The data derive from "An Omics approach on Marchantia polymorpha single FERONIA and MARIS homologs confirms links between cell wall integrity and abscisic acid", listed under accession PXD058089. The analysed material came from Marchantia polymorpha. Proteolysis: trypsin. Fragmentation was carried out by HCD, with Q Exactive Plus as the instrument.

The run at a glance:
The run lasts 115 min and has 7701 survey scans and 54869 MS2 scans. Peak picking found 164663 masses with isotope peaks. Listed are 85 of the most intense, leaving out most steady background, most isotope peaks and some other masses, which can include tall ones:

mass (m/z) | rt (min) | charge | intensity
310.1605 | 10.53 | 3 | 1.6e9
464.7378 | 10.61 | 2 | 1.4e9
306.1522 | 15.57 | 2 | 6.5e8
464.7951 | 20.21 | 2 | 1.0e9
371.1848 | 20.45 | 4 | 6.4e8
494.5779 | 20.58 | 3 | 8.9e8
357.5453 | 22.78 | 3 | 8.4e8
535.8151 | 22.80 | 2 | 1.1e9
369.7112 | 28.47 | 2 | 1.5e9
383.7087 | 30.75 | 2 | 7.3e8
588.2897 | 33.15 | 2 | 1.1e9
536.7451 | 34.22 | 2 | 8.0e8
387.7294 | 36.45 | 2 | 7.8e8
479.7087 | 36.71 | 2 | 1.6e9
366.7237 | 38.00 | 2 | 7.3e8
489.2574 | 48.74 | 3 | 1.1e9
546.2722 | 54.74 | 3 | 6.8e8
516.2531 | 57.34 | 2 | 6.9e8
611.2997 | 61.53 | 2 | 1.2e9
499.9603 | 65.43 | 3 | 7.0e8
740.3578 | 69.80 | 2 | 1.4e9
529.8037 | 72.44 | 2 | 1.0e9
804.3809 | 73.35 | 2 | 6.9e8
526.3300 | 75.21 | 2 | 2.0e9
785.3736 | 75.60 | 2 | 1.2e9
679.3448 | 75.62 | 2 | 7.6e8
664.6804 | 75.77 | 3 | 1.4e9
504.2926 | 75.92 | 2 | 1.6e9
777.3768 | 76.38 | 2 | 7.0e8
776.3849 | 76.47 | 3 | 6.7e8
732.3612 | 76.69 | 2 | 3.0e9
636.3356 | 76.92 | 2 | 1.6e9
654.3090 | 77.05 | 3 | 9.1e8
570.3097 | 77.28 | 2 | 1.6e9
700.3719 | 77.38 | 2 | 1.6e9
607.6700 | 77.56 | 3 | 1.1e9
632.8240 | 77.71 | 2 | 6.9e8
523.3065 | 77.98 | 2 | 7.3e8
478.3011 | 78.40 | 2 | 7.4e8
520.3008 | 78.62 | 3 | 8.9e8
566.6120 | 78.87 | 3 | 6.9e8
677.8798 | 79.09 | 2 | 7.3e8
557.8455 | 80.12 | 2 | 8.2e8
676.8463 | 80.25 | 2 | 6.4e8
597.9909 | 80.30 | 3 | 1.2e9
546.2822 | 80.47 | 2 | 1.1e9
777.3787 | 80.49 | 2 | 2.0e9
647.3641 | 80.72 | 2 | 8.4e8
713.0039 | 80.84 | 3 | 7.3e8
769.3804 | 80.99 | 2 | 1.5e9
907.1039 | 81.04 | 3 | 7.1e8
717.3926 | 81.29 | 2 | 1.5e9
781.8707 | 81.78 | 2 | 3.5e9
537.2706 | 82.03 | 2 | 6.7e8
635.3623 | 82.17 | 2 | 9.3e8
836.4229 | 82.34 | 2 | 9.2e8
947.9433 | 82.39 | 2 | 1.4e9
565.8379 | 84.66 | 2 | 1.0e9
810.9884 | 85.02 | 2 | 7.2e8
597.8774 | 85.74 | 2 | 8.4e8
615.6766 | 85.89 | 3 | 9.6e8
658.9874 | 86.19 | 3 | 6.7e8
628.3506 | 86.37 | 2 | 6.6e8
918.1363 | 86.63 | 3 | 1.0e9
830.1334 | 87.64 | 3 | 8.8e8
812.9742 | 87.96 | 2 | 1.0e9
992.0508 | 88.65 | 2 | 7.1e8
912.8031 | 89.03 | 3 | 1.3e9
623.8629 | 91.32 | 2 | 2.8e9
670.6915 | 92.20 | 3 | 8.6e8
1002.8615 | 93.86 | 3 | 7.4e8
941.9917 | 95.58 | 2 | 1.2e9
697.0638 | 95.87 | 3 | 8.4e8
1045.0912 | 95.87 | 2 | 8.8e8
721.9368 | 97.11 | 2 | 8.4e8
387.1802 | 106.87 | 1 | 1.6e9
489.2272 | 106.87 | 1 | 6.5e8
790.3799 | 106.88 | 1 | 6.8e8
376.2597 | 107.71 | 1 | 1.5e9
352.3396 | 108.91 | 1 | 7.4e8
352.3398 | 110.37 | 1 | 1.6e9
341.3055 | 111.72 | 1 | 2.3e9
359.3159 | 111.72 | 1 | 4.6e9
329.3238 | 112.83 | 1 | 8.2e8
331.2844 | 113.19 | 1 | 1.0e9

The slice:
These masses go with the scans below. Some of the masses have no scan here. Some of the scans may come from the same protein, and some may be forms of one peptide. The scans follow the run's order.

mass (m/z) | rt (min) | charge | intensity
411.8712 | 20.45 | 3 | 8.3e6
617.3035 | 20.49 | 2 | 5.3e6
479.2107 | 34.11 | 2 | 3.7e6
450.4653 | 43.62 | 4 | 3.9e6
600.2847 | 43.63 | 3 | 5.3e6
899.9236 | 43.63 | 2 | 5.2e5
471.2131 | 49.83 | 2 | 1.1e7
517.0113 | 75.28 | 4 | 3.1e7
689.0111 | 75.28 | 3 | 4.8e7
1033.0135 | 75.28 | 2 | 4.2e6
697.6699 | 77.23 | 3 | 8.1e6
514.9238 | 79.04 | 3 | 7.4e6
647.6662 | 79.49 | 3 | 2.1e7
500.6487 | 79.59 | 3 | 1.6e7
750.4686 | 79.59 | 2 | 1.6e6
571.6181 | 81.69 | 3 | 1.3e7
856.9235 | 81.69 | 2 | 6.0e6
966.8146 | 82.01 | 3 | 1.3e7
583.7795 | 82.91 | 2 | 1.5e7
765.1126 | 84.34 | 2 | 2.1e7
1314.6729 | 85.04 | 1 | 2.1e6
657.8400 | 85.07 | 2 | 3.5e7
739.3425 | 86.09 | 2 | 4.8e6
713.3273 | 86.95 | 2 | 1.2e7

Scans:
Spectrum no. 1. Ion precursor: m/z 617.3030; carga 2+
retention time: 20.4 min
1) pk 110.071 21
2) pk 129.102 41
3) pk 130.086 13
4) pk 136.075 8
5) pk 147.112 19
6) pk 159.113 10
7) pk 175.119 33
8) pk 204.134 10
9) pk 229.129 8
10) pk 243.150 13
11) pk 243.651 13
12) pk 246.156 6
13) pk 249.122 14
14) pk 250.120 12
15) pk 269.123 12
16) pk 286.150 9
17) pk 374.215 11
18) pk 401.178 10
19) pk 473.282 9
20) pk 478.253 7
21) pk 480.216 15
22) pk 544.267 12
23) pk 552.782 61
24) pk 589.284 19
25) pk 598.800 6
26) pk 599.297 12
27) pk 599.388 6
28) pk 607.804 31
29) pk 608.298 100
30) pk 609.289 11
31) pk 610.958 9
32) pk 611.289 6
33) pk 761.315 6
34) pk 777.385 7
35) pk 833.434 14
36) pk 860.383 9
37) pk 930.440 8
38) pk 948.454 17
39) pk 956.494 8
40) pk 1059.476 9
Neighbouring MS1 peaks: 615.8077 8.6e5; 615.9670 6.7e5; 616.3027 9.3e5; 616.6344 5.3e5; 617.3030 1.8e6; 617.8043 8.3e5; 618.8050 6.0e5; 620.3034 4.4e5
Peaks accounted for:
m/z 175.119: y1
m/z 246.156: y2
m/z 374.215: y3
m/z 473.282: y4
m/z 833.434: y7
m/z 948.454: y8
m/z 552.782: y9(2+)
m/z 286.150: b2
m/z 401.178: b3
m/z 761.315: b6
m/z 860.383: b7
m/z 1059.476: b9
m/z 229.129: y2-17
m/z 930.440: y8-18
m/z 544.267: y9-17(2+)
m/z 269.123: b2-17
m/z 608.298: precursor-18(2+)
Putative peptide: ERDSC(+57.02)IVQAR, probability 0.99

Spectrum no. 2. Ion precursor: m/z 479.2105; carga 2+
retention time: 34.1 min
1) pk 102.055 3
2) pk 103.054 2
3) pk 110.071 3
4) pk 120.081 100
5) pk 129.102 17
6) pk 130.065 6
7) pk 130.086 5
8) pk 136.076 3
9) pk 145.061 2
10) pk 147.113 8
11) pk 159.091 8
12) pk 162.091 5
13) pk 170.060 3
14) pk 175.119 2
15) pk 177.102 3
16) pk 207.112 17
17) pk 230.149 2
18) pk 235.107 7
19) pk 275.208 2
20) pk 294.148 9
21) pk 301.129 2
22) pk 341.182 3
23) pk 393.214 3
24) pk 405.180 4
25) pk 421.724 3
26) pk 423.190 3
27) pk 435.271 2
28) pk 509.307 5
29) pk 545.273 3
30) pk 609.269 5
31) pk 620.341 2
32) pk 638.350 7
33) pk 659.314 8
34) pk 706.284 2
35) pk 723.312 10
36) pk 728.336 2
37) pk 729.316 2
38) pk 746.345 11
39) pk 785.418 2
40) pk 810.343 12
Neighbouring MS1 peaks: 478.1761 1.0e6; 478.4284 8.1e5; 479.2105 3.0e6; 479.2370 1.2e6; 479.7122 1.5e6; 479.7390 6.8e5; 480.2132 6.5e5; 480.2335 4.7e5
Peaks accounted for:
m/z 147.113: y1
m/z 294.148: y2
m/z 423.190: y3
m/z 609.269: y4
m/z 723.312: y5
m/z 810.343: y6
m/z 235.107: b2
m/z 129.102: y1-18
m/z 130.086: y1-17
m/z 230.149: y2-64
m/z 405.180: y3-18
m/z 545.273: y4-64
m/z 659.314: y5-64
m/z 706.284: y5-17
m/z 746.345: y6-64
m/z 207.112: a2
m/z 301.129: int NW
m/z 102.055: imm(E)
m/z 120.081: imm(F)
m/z 159.091: imm(W)
Putative peptide: FSNWEM(+15.99)K, probability 0.99

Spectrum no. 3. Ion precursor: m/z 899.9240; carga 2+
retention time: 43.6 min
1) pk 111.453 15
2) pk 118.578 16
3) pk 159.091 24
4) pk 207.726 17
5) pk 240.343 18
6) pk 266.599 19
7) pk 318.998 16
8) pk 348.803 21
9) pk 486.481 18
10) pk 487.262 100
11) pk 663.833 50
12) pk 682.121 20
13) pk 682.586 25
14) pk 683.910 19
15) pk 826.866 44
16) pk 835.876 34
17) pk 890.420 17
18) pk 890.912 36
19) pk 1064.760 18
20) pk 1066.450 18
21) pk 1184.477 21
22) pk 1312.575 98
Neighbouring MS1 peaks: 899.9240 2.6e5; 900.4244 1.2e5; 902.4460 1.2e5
Peaks accounted for:
m/z 487.262: y4
m/z 663.833: y10(2+)
m/z 1184.477: b9
m/z 1312.575: b10
m/z 826.866: b13(2+)
m/z 890.912: precursor-18(2+)
m/z 159.091: imm(W)
Putative peptide: VEEDYRDNYKPGWK, probability 0.90

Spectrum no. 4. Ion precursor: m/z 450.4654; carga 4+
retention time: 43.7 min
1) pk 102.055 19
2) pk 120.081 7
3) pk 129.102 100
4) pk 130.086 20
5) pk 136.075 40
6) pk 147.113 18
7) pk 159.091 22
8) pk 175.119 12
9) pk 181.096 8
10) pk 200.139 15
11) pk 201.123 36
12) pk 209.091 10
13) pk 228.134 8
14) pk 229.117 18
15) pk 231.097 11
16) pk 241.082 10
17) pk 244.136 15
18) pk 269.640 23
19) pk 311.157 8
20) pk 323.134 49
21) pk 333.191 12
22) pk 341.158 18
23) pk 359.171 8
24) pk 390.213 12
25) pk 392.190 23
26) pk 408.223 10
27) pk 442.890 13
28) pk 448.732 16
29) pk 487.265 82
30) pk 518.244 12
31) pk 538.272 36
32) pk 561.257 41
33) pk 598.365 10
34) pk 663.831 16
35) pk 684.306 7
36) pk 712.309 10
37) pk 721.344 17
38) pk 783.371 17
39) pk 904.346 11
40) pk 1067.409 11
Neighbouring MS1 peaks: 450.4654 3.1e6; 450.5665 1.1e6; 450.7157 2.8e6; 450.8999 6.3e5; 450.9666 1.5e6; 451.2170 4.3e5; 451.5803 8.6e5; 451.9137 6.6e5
Peaks accounted for:
m/z 147.113: y1
m/z 333.191: y2
m/z 390.213: y3
m/z 487.265: y4
m/z 244.136: y4(2+)
m/z 663.831: y10(2+)
m/z 442.890: y10(3+)
m/z 721.344: y11(2+)
m/z 229.117: b2
m/z 129.102: y1-18
m/z 130.086: y1-17
m/z 201.123: a2
m/z 341.158: int PGW
m/z 102.055: imm(E)
m/z 136.075: imm(Y)
m/z 159.091: imm(W)
Putative peptide: VEEDYRDNYKPGWK, probability 0.99

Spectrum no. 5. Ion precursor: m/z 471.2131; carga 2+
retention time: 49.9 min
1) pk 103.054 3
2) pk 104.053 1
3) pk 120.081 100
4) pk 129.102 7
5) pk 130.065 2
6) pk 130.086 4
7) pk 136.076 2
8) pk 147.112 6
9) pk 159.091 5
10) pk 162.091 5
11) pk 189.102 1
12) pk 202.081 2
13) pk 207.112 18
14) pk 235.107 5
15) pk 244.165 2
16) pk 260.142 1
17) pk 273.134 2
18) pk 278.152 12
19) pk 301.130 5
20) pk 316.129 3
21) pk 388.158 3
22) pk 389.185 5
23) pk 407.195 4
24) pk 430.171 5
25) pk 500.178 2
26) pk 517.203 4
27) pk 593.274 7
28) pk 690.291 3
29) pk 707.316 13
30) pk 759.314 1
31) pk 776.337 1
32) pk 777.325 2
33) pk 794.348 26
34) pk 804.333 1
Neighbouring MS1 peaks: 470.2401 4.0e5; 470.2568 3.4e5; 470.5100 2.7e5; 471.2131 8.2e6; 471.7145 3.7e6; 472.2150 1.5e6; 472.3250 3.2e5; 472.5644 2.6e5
Against scan 2, the neutral mass is about 15.99 Da lighter. Shared peaks include scan 2's b2 and y1. Moved by the same mass: scan 2's y2 to 278.152, y3 to 407.195, y4 to 593.274, y5 to 707.316, y6 to 794.348.
Peaks accounted for:
m/z 147.112: y1
m/z 278.152: y2
m/z 407.195: y3
m/z 593.274: y4
m/z 707.316: y5
m/z 794.348: y6
m/z 235.107: b2
m/z 129.102: y1-18
m/z 130.086: y1-17
m/z 260.142: y2-18
m/z 389.185: y3-18
m/z 690.291: y5-17
m/z 776.337: y6-18
m/z 777.325: y6-17
m/z 207.112: a2
m/z 202.081: int SN
m/z 273.134: int NW-28
m/z 301.130: int NW
m/z 316.129: int WE
m/z 388.158: int SNW
m/z 430.171: int NWE
m/z 517.203: int SNWE
m/z 104.053: imm(M)
m/z 120.081: imm(F)
m/z 159.091: imm(W)
Putative peptide: FSNWEMK, probability 0.99

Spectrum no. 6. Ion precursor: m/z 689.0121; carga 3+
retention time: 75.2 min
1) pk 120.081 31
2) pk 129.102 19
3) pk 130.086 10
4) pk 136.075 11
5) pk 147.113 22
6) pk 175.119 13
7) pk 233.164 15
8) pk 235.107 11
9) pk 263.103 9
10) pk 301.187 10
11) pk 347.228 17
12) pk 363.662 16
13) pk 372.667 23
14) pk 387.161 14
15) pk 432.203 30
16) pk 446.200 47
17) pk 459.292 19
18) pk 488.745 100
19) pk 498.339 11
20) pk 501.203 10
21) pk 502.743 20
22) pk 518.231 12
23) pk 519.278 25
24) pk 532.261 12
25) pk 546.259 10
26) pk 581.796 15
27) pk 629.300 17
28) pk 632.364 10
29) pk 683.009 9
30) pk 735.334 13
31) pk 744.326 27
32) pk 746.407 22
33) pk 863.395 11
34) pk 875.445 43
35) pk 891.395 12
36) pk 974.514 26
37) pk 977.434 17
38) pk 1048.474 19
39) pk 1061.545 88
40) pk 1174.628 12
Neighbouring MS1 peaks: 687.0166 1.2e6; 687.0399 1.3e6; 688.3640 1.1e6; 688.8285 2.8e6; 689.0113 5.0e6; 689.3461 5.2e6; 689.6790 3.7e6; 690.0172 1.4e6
Peaks accounted for:
m/z 147.113: y1
m/z 347.228: y3
m/z 519.278: y5
m/z 632.364: y6
m/z 746.407: y7
m/z 875.445: y8
m/z 974.514: y9
m/z 1061.545: y10
m/z 1174.628: y11
m/z 387.161: b3
m/z 501.203: b5
m/z 629.300: b6
m/z 744.326: b7
m/z 372.667: b7(2+)
m/z 891.395: b8
m/z 446.200: b8(2+)
m/z 502.743: b9(2+)
m/z 546.259: b10(2+)
m/z 129.102: y1-18
m/z 130.086: y1-17
m/z 363.662: b7-18(2+)
m/z 863.395: a8
m/z 683.009: precursor-18(3+)
m/z 235.107: int DF-28
m/z 263.103: int DF
m/z 120.081: imm(F)
Putative peptide: RDDGGKDFISVENIGDSIK, probability 0.99

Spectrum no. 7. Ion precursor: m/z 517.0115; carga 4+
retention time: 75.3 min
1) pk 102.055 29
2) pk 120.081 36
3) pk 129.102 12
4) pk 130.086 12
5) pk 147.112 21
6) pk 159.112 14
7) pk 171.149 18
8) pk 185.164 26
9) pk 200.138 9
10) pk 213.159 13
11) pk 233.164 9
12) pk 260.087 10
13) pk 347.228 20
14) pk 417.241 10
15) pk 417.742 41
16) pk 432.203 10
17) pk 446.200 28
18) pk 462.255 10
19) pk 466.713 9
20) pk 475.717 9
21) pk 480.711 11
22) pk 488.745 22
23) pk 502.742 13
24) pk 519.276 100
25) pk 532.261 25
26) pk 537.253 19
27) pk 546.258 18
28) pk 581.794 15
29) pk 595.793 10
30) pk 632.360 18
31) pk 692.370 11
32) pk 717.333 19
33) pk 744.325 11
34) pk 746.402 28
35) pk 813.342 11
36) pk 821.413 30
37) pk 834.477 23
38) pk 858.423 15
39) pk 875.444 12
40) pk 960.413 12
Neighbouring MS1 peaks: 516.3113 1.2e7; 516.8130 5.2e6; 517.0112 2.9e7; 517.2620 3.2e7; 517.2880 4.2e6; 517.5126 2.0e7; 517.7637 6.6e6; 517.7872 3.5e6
The same neutral mass as scan 6, in a different charge state and at about the same time. The peaks in common include scan 6's b9(2+), b10(2+), y1, y3, y5, y6, y7 and y8.
Peaks accounted for:
m/z 147.112: y1
m/z 347.228: y3
m/z 462.255: y4
m/z 519.276: y5
m/z 632.360: y6
m/z 746.402: y7
m/z 875.444: y8
m/z 744.325: b7
m/z 446.200: b8(2+)
m/z 502.742: b9(2+)
m/z 546.258: b10(2+)
m/z 595.793: b11(2+)
m/z 717.333: b13(2+)
m/z 129.102: y1-18
m/z 130.086: y1-17
m/z 858.423: y8-17
m/z 537.253: b10-18(2+)
m/z 260.087: int GDS
m/z 102.055: imm(E)
m/z 120.081: imm(F)
Putative peptide: RDDGGKDFISVENIGDSIK, probability 0.99

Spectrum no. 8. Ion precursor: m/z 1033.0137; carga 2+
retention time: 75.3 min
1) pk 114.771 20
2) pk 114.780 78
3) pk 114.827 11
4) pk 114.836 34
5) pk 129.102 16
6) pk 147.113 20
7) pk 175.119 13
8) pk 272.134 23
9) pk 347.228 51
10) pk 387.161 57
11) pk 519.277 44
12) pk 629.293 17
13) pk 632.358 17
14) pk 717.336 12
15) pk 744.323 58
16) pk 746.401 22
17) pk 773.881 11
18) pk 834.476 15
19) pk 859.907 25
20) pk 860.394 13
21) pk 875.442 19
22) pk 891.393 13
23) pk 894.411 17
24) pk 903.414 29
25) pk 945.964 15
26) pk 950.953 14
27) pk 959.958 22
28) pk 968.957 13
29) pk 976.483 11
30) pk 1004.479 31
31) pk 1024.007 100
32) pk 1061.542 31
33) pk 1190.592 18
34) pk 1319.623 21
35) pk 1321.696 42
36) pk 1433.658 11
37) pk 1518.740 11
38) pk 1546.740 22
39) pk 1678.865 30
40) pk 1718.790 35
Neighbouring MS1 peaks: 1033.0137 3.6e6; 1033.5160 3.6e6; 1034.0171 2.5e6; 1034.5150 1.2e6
Same neutral mass as scan 6, at another charge and at about the same time. The peaks in common include scan 6's b8, y1, y3, y5, y6, y7, y8 and y10.
Peaks accounted for:
m/z 147.113: y1
m/z 347.228: y3
m/z 519.277: y5
m/z 632.358: y6
m/z 746.401: y7
m/z 875.442: y8
m/z 1061.542: y10
m/z 1321.696: y12
m/z 1678.865: y16
m/z 272.134: b2
m/z 387.161: b3
m/z 629.293: b6
m/z 744.323: b7
m/z 891.393: b8
m/z 1004.479: b9
m/z 1190.592: b11
m/z 1319.623: b12
m/z 1433.658: b13
m/z 717.336: b13(2+)
m/z 1546.740: b14
m/z 773.881: b14(2+)
m/z 1718.790: b16
m/z 859.907: b16(2+)
m/z 903.414: b17(2+)
m/z 959.958: b18(2+)
m/z 129.102: y1-18
m/z 945.964: y18-18(2+)
m/z 894.411: b17-18(2+)
m/z 950.953: b18-18(2+)
m/z 976.483: a9
m/z 1518.740: a14
m/z 1024.007: precursor-18(2+)
Putative peptide: RDDGGKDFISVENIGDSIK, probability 0.99

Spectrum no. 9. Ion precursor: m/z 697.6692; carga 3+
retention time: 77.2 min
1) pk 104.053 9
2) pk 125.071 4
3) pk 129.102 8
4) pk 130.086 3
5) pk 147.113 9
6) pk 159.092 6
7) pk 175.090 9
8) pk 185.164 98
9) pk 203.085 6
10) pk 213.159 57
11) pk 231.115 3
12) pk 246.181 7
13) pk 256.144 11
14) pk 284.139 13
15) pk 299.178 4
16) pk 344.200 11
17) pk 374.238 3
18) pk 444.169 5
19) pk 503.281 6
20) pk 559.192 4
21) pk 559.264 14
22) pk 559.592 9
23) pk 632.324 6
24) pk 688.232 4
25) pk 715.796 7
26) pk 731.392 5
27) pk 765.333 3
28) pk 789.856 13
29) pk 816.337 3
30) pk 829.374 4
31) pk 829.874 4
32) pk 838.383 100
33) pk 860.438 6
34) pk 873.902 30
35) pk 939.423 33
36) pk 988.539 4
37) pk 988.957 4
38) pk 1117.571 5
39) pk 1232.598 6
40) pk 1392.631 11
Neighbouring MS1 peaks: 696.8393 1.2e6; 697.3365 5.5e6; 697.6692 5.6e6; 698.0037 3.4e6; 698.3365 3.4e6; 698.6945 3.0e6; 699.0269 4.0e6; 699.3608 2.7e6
Peaks accounted for:
m/z 147.113: y1
m/z 246.181: y2
m/z 374.238: y3
m/z 503.281: y4
m/z 632.324: y5
m/z 731.392: y6
m/z 860.438: y7
m/z 1117.571: y9
m/z 1232.598: y10
m/z 1392.631: y11
m/z 789.856: y12(2+)
m/z 838.383: y13(2+)
m/z 873.902: y14(2+)
m/z 939.423: y15(2+)
m/z 988.957: y16(2+)
m/z 213.159: b2
m/z 344.200: b3
m/z 129.102: y1-18
m/z 130.086: y1-17
m/z 829.374: y13-18(2+)
m/z 829.874: y13-17(2+)
m/z 185.164: a2
m/z 175.090: int MA-28
m/z 203.085: int MA
m/z 231.115: int VM
m/z 256.144: int PW-28
m/z 284.139: int PW
m/z 444.169: int PWC(+57.02)
m/z 559.192: int PWC(+57.02)D
m/z 816.337: int PWC(+57.02)DEK
m/z 104.053: imm(M)
m/z 159.092: imm(W)
Putative peptide: LVMAPWC(+57.02)DEKEVEEQVK with an M+1 precursor, probability 0.99

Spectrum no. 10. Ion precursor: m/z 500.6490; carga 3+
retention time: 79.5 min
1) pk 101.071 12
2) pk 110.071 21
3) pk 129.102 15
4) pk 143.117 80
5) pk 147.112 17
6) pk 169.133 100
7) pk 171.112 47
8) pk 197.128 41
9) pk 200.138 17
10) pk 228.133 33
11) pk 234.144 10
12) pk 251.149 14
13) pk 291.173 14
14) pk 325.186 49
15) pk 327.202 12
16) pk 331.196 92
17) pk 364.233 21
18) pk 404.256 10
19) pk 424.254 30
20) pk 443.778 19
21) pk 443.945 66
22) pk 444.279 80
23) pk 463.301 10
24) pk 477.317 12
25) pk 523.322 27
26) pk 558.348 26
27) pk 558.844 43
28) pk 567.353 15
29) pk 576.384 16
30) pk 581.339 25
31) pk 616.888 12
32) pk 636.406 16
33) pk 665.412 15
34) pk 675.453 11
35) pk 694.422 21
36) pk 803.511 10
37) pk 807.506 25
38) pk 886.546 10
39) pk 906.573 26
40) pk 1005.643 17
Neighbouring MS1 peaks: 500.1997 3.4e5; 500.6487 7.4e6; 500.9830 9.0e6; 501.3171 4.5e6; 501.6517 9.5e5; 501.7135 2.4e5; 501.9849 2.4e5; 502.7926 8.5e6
Peaks accounted for:
m/z 147.112: y1
m/z 234.144: y2
m/z 331.196: y3
m/z 444.279: y4
m/z 581.339: y5
m/z 291.173: y5(2+)
m/z 694.422: y6
m/z 807.506: y7
m/z 404.256: y7(2+)
m/z 906.573: y8
m/z 1005.643: y9
m/z 567.353: y10(2+)
m/z 616.888: y11(2+)
m/z 665.412: y12(2+)
m/z 443.945: y12(3+)
m/z 171.112: b2
m/z 129.102: y1-18
m/z 558.348: y10-18(2+)
m/z 558.844: y10-17(2+)
m/z 143.117: a2
m/z 169.133: int PV-28
m/z 197.128: int PV
m/z 200.138: int VQ-28
m/z 228.133: int VQ
m/z 251.149: int IH
m/z 325.186: int PVQ
m/z 327.202: int VQV
m/z 364.233: int IIH
m/z 424.254: int PVQV
m/z 463.301: int VIIH
m/z 477.317: int IIHI
m/z 523.322: int PVQVV
m/z 636.406: int PVQVVI
m/z 101.071: imm(Q)
m/z 110.071: imm(H)
Putative peptide: VAPVQVVIIHIPSK, probability 0.99

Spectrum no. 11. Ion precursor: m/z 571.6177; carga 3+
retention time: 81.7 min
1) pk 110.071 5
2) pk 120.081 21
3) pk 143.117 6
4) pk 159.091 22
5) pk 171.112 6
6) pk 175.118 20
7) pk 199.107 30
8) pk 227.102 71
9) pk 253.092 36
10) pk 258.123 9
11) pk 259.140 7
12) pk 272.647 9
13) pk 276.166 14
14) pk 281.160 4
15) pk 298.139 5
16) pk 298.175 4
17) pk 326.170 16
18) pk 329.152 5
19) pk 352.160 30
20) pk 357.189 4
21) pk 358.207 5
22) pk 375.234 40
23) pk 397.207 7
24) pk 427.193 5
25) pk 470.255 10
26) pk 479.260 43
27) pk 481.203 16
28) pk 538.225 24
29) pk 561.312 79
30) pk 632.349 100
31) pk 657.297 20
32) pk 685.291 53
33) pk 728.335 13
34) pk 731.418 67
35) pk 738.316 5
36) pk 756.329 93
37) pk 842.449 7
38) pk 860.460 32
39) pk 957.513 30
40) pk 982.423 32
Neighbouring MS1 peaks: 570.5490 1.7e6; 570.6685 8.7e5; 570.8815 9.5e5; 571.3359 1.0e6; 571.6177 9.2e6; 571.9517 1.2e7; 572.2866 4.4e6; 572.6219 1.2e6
Peaks accounted for:
m/z 175.118: y1
m/z 276.166: y2
m/z 375.234: y3
m/z 561.312: y4
m/z 281.160: y4(2+)
m/z 632.349: y5
m/z 731.418: y6
m/z 860.460: y7
m/z 957.513: y8
m/z 479.260: y8(2+)
m/z 253.092: b2
m/z 352.160: b3
m/z 481.203: b4
m/z 538.225: b5
m/z 685.291: b6
m/z 756.329: b7
m/z 427.193: b8(2+)
m/z 982.423: b9
m/z 259.140: y2-17
m/z 358.207: y3-17
m/z 272.647: y4-17(2+)
m/z 842.449: y7-18
m/z 470.255: y8-18(2+)
m/z 738.316: b7-18
m/z 657.297: a6
m/z 728.335: a7
m/z 143.117: int VA-28
m/z 171.112: int VA
m/z 199.107: int PE-28
m/z 227.102: int PE
m/z 258.123: int AW
m/z 298.139: int APE
m/z 326.170: int PEV
m/z 357.189: int VAW
m/z 397.207: int APEV
m/z 110.071: imm(H)
m/z 120.081: imm(F)
m/z 159.091: imm(W)
Putative peptide: DHVEGFAPEVAWVTR, probability 0.99

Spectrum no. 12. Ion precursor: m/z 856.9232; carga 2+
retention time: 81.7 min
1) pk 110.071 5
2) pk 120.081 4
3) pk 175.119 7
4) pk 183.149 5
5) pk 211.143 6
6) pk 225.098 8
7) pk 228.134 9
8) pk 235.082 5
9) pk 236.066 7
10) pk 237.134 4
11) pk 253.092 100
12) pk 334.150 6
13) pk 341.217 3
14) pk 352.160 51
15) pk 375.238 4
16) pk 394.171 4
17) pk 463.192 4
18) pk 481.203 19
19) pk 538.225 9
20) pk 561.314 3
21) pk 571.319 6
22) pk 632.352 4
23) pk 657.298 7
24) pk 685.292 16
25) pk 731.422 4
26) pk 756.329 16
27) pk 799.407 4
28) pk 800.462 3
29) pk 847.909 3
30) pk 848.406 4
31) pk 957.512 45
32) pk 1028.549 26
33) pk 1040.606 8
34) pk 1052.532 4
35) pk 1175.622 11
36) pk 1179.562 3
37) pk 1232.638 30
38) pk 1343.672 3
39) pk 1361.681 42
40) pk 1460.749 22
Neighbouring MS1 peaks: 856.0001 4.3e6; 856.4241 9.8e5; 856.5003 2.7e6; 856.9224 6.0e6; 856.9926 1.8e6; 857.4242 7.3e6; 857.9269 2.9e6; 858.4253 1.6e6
The same neutral mass as scan 11, in a different charge state and at about the same time. Shared peaks include that scan's b6, b7, y1, y3, y4, y5, y6 and y8.
Peaks accounted for:
m/z 175.119: y1
m/z 375.238: y3
m/z 561.314: y4
m/z 632.352: y5
m/z 731.422: y6
m/z 957.512: y8
m/z 1028.549: y9
m/z 1175.622: y10
m/z 1232.638: y11
m/z 1361.681: y12
m/z 1460.749: y13
m/z 799.407: y14(2+)
m/z 253.092: b2
m/z 352.160: b3
m/z 481.203: b4
m/z 538.225: b5
m/z 685.292: b6
m/z 756.329: b7
m/z 1343.672: y12-18
m/z 235.082: b2-18
m/z 334.150: b3-18
m/z 463.192: b4-18
m/z 225.098: a2
m/z 657.298: a6
m/z 847.909: precursor-18(2+)
m/z 848.406: precursor-17(2+)
m/z 237.134: int HV
m/z 110.071: imm(H)
m/z 120.081: imm(F)
Putative peptide: DHVEGFAPEVAWVTR, probability 0.99

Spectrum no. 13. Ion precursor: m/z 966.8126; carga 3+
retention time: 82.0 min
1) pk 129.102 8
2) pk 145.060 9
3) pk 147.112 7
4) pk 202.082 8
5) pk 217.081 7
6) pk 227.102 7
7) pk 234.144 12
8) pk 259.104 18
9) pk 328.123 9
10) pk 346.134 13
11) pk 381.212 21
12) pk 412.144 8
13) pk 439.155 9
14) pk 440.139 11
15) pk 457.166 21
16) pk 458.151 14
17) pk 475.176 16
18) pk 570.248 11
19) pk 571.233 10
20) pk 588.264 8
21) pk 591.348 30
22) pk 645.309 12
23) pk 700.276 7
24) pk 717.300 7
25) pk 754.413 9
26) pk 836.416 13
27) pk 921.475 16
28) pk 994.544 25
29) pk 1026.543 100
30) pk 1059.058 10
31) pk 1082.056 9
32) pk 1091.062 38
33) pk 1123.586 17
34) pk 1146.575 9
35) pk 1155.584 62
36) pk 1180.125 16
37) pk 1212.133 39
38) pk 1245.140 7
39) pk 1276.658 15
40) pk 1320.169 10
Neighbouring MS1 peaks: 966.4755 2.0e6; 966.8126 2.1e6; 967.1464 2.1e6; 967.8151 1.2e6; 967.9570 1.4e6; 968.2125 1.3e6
Peaks accounted for:
m/z 147.112: y1
m/z 234.144: y2
m/z 381.212: y3
m/z 591.348: y5
m/z 754.413: y6
m/z 836.416: y14(2+)
m/z 921.475: y16(2+)
m/z 1026.543: y18(2+)
m/z 1091.062: y19(2+)
m/z 1155.584: y20(2+)
m/z 1212.133: y21(2+)
m/z 1276.658: y22(2+)
m/z 1320.169: y23(2+)
m/z 145.060: b2
m/z 259.104: b3
m/z 346.134: b4
m/z 475.176: b5
m/z 588.264: b6
m/z 717.300: b7
m/z 129.102: y1-18
m/z 994.544: y18-64(2+)
m/z 1059.058: y19-64(2+)
m/z 1082.056: y19-18(2+)
m/z 1123.586: y20-64(2+)
m/z 1146.575: y20-18(2+)
m/z 1180.125: y21-64(2+)
m/z 328.123: b4-18
m/z 457.166: b5-18
m/z 458.151: b5-17
m/z 570.248: b6-18
m/z 571.233: b6-17
m/z 700.276: b7-17
m/z 202.082: int NS
m/z 217.081: int SE
m/z 227.102: int EP
Putative peptide: SGNSELEEPIAVRPTSETVM(+15.99)YPIFSK with an M+1 precursor, probability 0.95

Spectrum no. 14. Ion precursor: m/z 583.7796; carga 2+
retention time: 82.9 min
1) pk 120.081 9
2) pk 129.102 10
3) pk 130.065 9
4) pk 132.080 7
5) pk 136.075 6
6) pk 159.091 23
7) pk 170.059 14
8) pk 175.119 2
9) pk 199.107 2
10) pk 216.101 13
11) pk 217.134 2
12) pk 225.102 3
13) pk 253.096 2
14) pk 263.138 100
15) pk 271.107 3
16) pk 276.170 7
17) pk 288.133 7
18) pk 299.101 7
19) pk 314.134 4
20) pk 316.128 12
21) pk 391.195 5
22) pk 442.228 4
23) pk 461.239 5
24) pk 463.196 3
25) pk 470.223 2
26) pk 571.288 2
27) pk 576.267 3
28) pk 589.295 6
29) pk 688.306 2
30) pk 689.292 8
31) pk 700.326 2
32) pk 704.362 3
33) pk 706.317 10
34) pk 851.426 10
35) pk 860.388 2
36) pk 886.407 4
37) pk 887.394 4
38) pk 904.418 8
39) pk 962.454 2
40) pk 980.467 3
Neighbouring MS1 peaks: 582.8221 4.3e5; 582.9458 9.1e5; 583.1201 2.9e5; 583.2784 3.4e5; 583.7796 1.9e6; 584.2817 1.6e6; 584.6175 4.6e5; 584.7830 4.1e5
Peaks accounted for:
m/z 263.138: y2
m/z 461.239: y4
m/z 576.267: y5
m/z 704.362: y6
m/z 851.426: y7
m/z 980.467: y8
m/z 316.128: b2
m/z 463.196: b3
m/z 706.317: b5
m/z 904.418: b7
m/z 962.454: y8-18
m/z 688.306: b5-18
m/z 689.292: b5-17
m/z 886.407: b7-18
m/z 887.394: b7-17
m/z 288.133: a2
m/z 199.107: int PT
m/z 276.170: int FK
m/z 314.134: int DPT
m/z 391.195: int FKD
m/z 442.228: int KDPT
m/z 120.081: imm(F)
m/z 159.091: imm(W)
Putative peptide: WEFKDPTPF, probability 0.99

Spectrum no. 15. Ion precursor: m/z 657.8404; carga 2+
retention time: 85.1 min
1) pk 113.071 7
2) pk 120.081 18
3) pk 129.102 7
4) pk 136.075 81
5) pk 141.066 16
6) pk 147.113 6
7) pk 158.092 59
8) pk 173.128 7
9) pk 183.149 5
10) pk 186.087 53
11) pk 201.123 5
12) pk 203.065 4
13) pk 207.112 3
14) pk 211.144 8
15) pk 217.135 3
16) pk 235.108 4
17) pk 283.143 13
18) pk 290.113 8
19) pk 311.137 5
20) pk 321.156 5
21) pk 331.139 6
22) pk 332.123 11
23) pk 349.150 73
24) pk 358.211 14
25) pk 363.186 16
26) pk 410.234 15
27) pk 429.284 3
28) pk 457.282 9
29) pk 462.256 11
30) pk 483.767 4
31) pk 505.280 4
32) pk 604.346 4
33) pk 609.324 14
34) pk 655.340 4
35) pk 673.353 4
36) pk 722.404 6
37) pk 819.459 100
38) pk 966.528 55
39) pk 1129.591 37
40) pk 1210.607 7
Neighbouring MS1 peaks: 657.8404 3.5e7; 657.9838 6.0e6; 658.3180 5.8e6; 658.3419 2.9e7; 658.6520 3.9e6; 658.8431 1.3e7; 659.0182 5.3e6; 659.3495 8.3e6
Peaks accounted for:
m/z 147.113: y1
m/z 363.186: y3
m/z 462.256: y4
m/z 609.324: y5
m/z 722.404: y6
m/z 819.459: y7
m/z 410.234: y7(2+)
m/z 966.528: y8
m/z 483.767: y8(2+)
m/z 1129.591: y9
m/z 186.087: b2
m/z 349.150: b3
m/z 129.102: y1-18
m/z 331.139: b3-18
m/z 332.123: b3-17
m/z 158.092: a2
m/z 321.156: a3
m/z 183.149: int PL-28
m/z 207.112: int AY-28
m/z 211.144: int PL
m/z 235.108: int AY
m/z 283.143: int YF-28
m/z 311.137: int YF
m/z 358.211: int FPL
m/z 457.282: int PLFV
m/z 505.280: int FPLF
m/z 673.353: int PLFVSE
m/z 120.081: imm(F)
m/z 136.075: imm(Y)
Putative peptide: NAYFPLFVSEK, probability 0.99

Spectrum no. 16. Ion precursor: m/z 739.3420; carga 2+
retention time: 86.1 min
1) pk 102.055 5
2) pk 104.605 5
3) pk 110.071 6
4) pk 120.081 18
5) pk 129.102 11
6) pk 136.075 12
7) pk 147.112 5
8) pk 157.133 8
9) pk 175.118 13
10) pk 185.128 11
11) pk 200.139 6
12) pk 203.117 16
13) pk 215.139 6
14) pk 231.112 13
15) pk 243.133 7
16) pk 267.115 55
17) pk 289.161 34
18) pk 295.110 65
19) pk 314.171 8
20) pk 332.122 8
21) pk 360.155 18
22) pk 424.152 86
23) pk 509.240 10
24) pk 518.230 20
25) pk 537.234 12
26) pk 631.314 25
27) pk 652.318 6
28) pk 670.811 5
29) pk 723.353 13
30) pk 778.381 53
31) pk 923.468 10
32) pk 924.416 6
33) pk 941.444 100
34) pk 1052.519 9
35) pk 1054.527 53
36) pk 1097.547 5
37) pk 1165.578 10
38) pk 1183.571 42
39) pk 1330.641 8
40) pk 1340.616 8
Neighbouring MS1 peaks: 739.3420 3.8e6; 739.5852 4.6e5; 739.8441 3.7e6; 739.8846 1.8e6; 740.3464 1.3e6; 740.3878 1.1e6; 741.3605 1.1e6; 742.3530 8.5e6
Peaks accounted for:
m/z 175.118: y1
m/z 289.161: y2
m/z 518.230: y4
m/z 631.314: y5
m/z 778.381: y6
m/z 941.444: y7
m/z 1054.527: y8
m/z 1183.571: y9
m/z 1330.641: y10
m/z 295.110: b2
m/z 424.152: b3
m/z 537.234: b4
m/z 924.416: y7-17
m/z 231.112: b2-64
m/z 360.155: b3-64
m/z 267.115: a2
m/z 509.240: a4
m/z 215.139: int EI-28
m/z 243.133: int EI
m/z 102.055: imm(E)
m/z 120.081: imm(F)
m/z 136.075: imm(Y)
Putative peptide: M(+15.99)FEIYFLNDNR, probability 0.99
Probably co-isolated: ALELETVAGAYWR (2+), giving b2 185.128, b3 314.171, y5 652.318, y6 723.353, y8 923.468, y9 1052.519

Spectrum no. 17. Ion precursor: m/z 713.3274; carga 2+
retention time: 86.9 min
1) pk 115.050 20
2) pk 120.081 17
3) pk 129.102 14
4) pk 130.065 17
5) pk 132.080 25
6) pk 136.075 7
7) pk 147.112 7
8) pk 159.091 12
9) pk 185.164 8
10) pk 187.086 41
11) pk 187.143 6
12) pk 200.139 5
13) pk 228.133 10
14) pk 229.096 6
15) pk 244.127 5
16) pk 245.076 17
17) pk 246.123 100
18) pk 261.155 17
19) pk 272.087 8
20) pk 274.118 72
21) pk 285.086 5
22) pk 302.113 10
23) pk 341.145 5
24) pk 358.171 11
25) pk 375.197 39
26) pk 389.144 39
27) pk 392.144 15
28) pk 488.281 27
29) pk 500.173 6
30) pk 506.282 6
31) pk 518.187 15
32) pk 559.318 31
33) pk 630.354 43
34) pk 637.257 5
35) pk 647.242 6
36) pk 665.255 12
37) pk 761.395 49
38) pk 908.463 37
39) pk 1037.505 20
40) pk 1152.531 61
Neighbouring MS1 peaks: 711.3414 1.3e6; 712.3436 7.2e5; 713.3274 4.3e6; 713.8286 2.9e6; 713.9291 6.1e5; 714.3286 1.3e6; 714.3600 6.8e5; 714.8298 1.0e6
Peaks accounted for:
m/z 147.112: y1
m/z 261.155: y2
m/z 375.197: y3
m/z 488.281: y4
m/z 559.318: y5
m/z 630.354: y6
m/z 761.395: y7
m/z 908.463: y8
m/z 1037.505: y9
m/z 1152.531: y10
m/z 274.118: b2
m/z 389.144: b3
m/z 518.187: b4
m/z 665.255: b5
m/z 129.102: y1-18
m/z 244.127: y2-17
m/z 358.171: y3-17
m/z 500.173: b4-18
m/z 647.242: b5-18
m/z 246.123: a2
m/z 637.257: a5
m/z 200.139: int LN-28
m/z 228.133: int LN
m/z 245.076: int DE
m/z 302.113: int WD
m/z 392.144: int DEF
m/z 120.081: imm(F)
m/z 159.091: imm(W)
Putative peptide: SWDEFMAALNNK, probability 0.99

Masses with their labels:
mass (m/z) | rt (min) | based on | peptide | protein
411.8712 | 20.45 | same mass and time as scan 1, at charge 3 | ERDSC(+57.02)IVQAR | proline--tRNA ligase (A0A176VDQ2)
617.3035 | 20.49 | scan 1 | ERDSC(+57.02)IVQAR | proline--tRNA ligase (A0A176VDQ2)
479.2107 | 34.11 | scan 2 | FSNWEM(+15.99)K | proline--tRNA ligase (A0A176VDQ2)
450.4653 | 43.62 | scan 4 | VEEDYRDNYKPGWK | proline--tRNA ligase (A0A176VDQ2)
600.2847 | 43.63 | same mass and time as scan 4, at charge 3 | VEEDYRDNYKPGWK | proline--tRNA ligase (A0A176VDQ2)
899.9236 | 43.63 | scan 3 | VEEDYRDNYKPGWK | proline--tRNA ligase (A0A176VDQ2)
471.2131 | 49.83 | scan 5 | FSNWEMK | proline--tRNA ligase (A0A176VDQ2)
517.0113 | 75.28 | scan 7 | RDDGGKDFISVENIGDSIK | proline--tRNA ligase (A0A176VDQ2)
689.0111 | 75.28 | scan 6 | RDDGGKDFISVENIGDSIK | proline--tRNA ligase (A0A176VDQ2)
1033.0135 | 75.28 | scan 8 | RDDGGKDFISVENIGDSIK | proline--tRNA ligase (A0A176VDQ2)
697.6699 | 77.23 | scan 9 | LVMAPWC(+57.02)DEKEVEEQVK with an M+1 precursor | proline--tRNA ligase (A0A176VDQ2)
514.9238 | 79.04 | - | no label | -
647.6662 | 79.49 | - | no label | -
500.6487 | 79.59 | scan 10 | VAPVQVVIIHIPSK | proline--tRNA ligase (A0A176VDQ2)
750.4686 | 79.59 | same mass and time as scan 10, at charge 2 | VAPVQVVIIHIPSK | proline--tRNA ligase (A0A176VDQ2)
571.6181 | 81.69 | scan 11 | DHVEGFAPEVAWVTR | proline--tRNA ligase (A0A176VDQ2)
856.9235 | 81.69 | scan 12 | DHVEGFAPEVAWVTR | proline--tRNA ligase (A0A176VDQ2)
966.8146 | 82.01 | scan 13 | SGNSELEEPIAVRPTSETVM(+15.99)YPIFSK with an M+1 precursor | proline--tRNA ligase (A0A176VDQ2)
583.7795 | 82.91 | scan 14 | WEFKDPTPF | proline--tRNA ligase (A0A176VDQ2)
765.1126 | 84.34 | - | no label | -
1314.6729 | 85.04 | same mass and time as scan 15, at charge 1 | NAYFPLFVSEK | proline--tRNA ligase (A0A176VDQ2)
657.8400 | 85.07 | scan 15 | NAYFPLFVSEK | proline--tRNA ligase (A0A176VDQ2)
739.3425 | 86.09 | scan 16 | M(+15.99)FEIYFLNDNR | proline--tRNA ligase (A0A176VDQ2)
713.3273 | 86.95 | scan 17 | SWDEFMAALNNK | proline--tRNA ligase (A0A176VDQ2)

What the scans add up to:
- Scans 1, 2, 3, 4, 5, 6, 7, 8, 9, 10, 11, 12, 13, 14, 15, 16 and 17: 12 peptides of proline--tRNA ligase (AXG93_4448s1320, A0A176VDQ2). These scans cover residues 117-127, 134-174, 195-203, 293-303, 339-352, 377-397, 420-438, 455-476 and 478-494 of its 540 residues.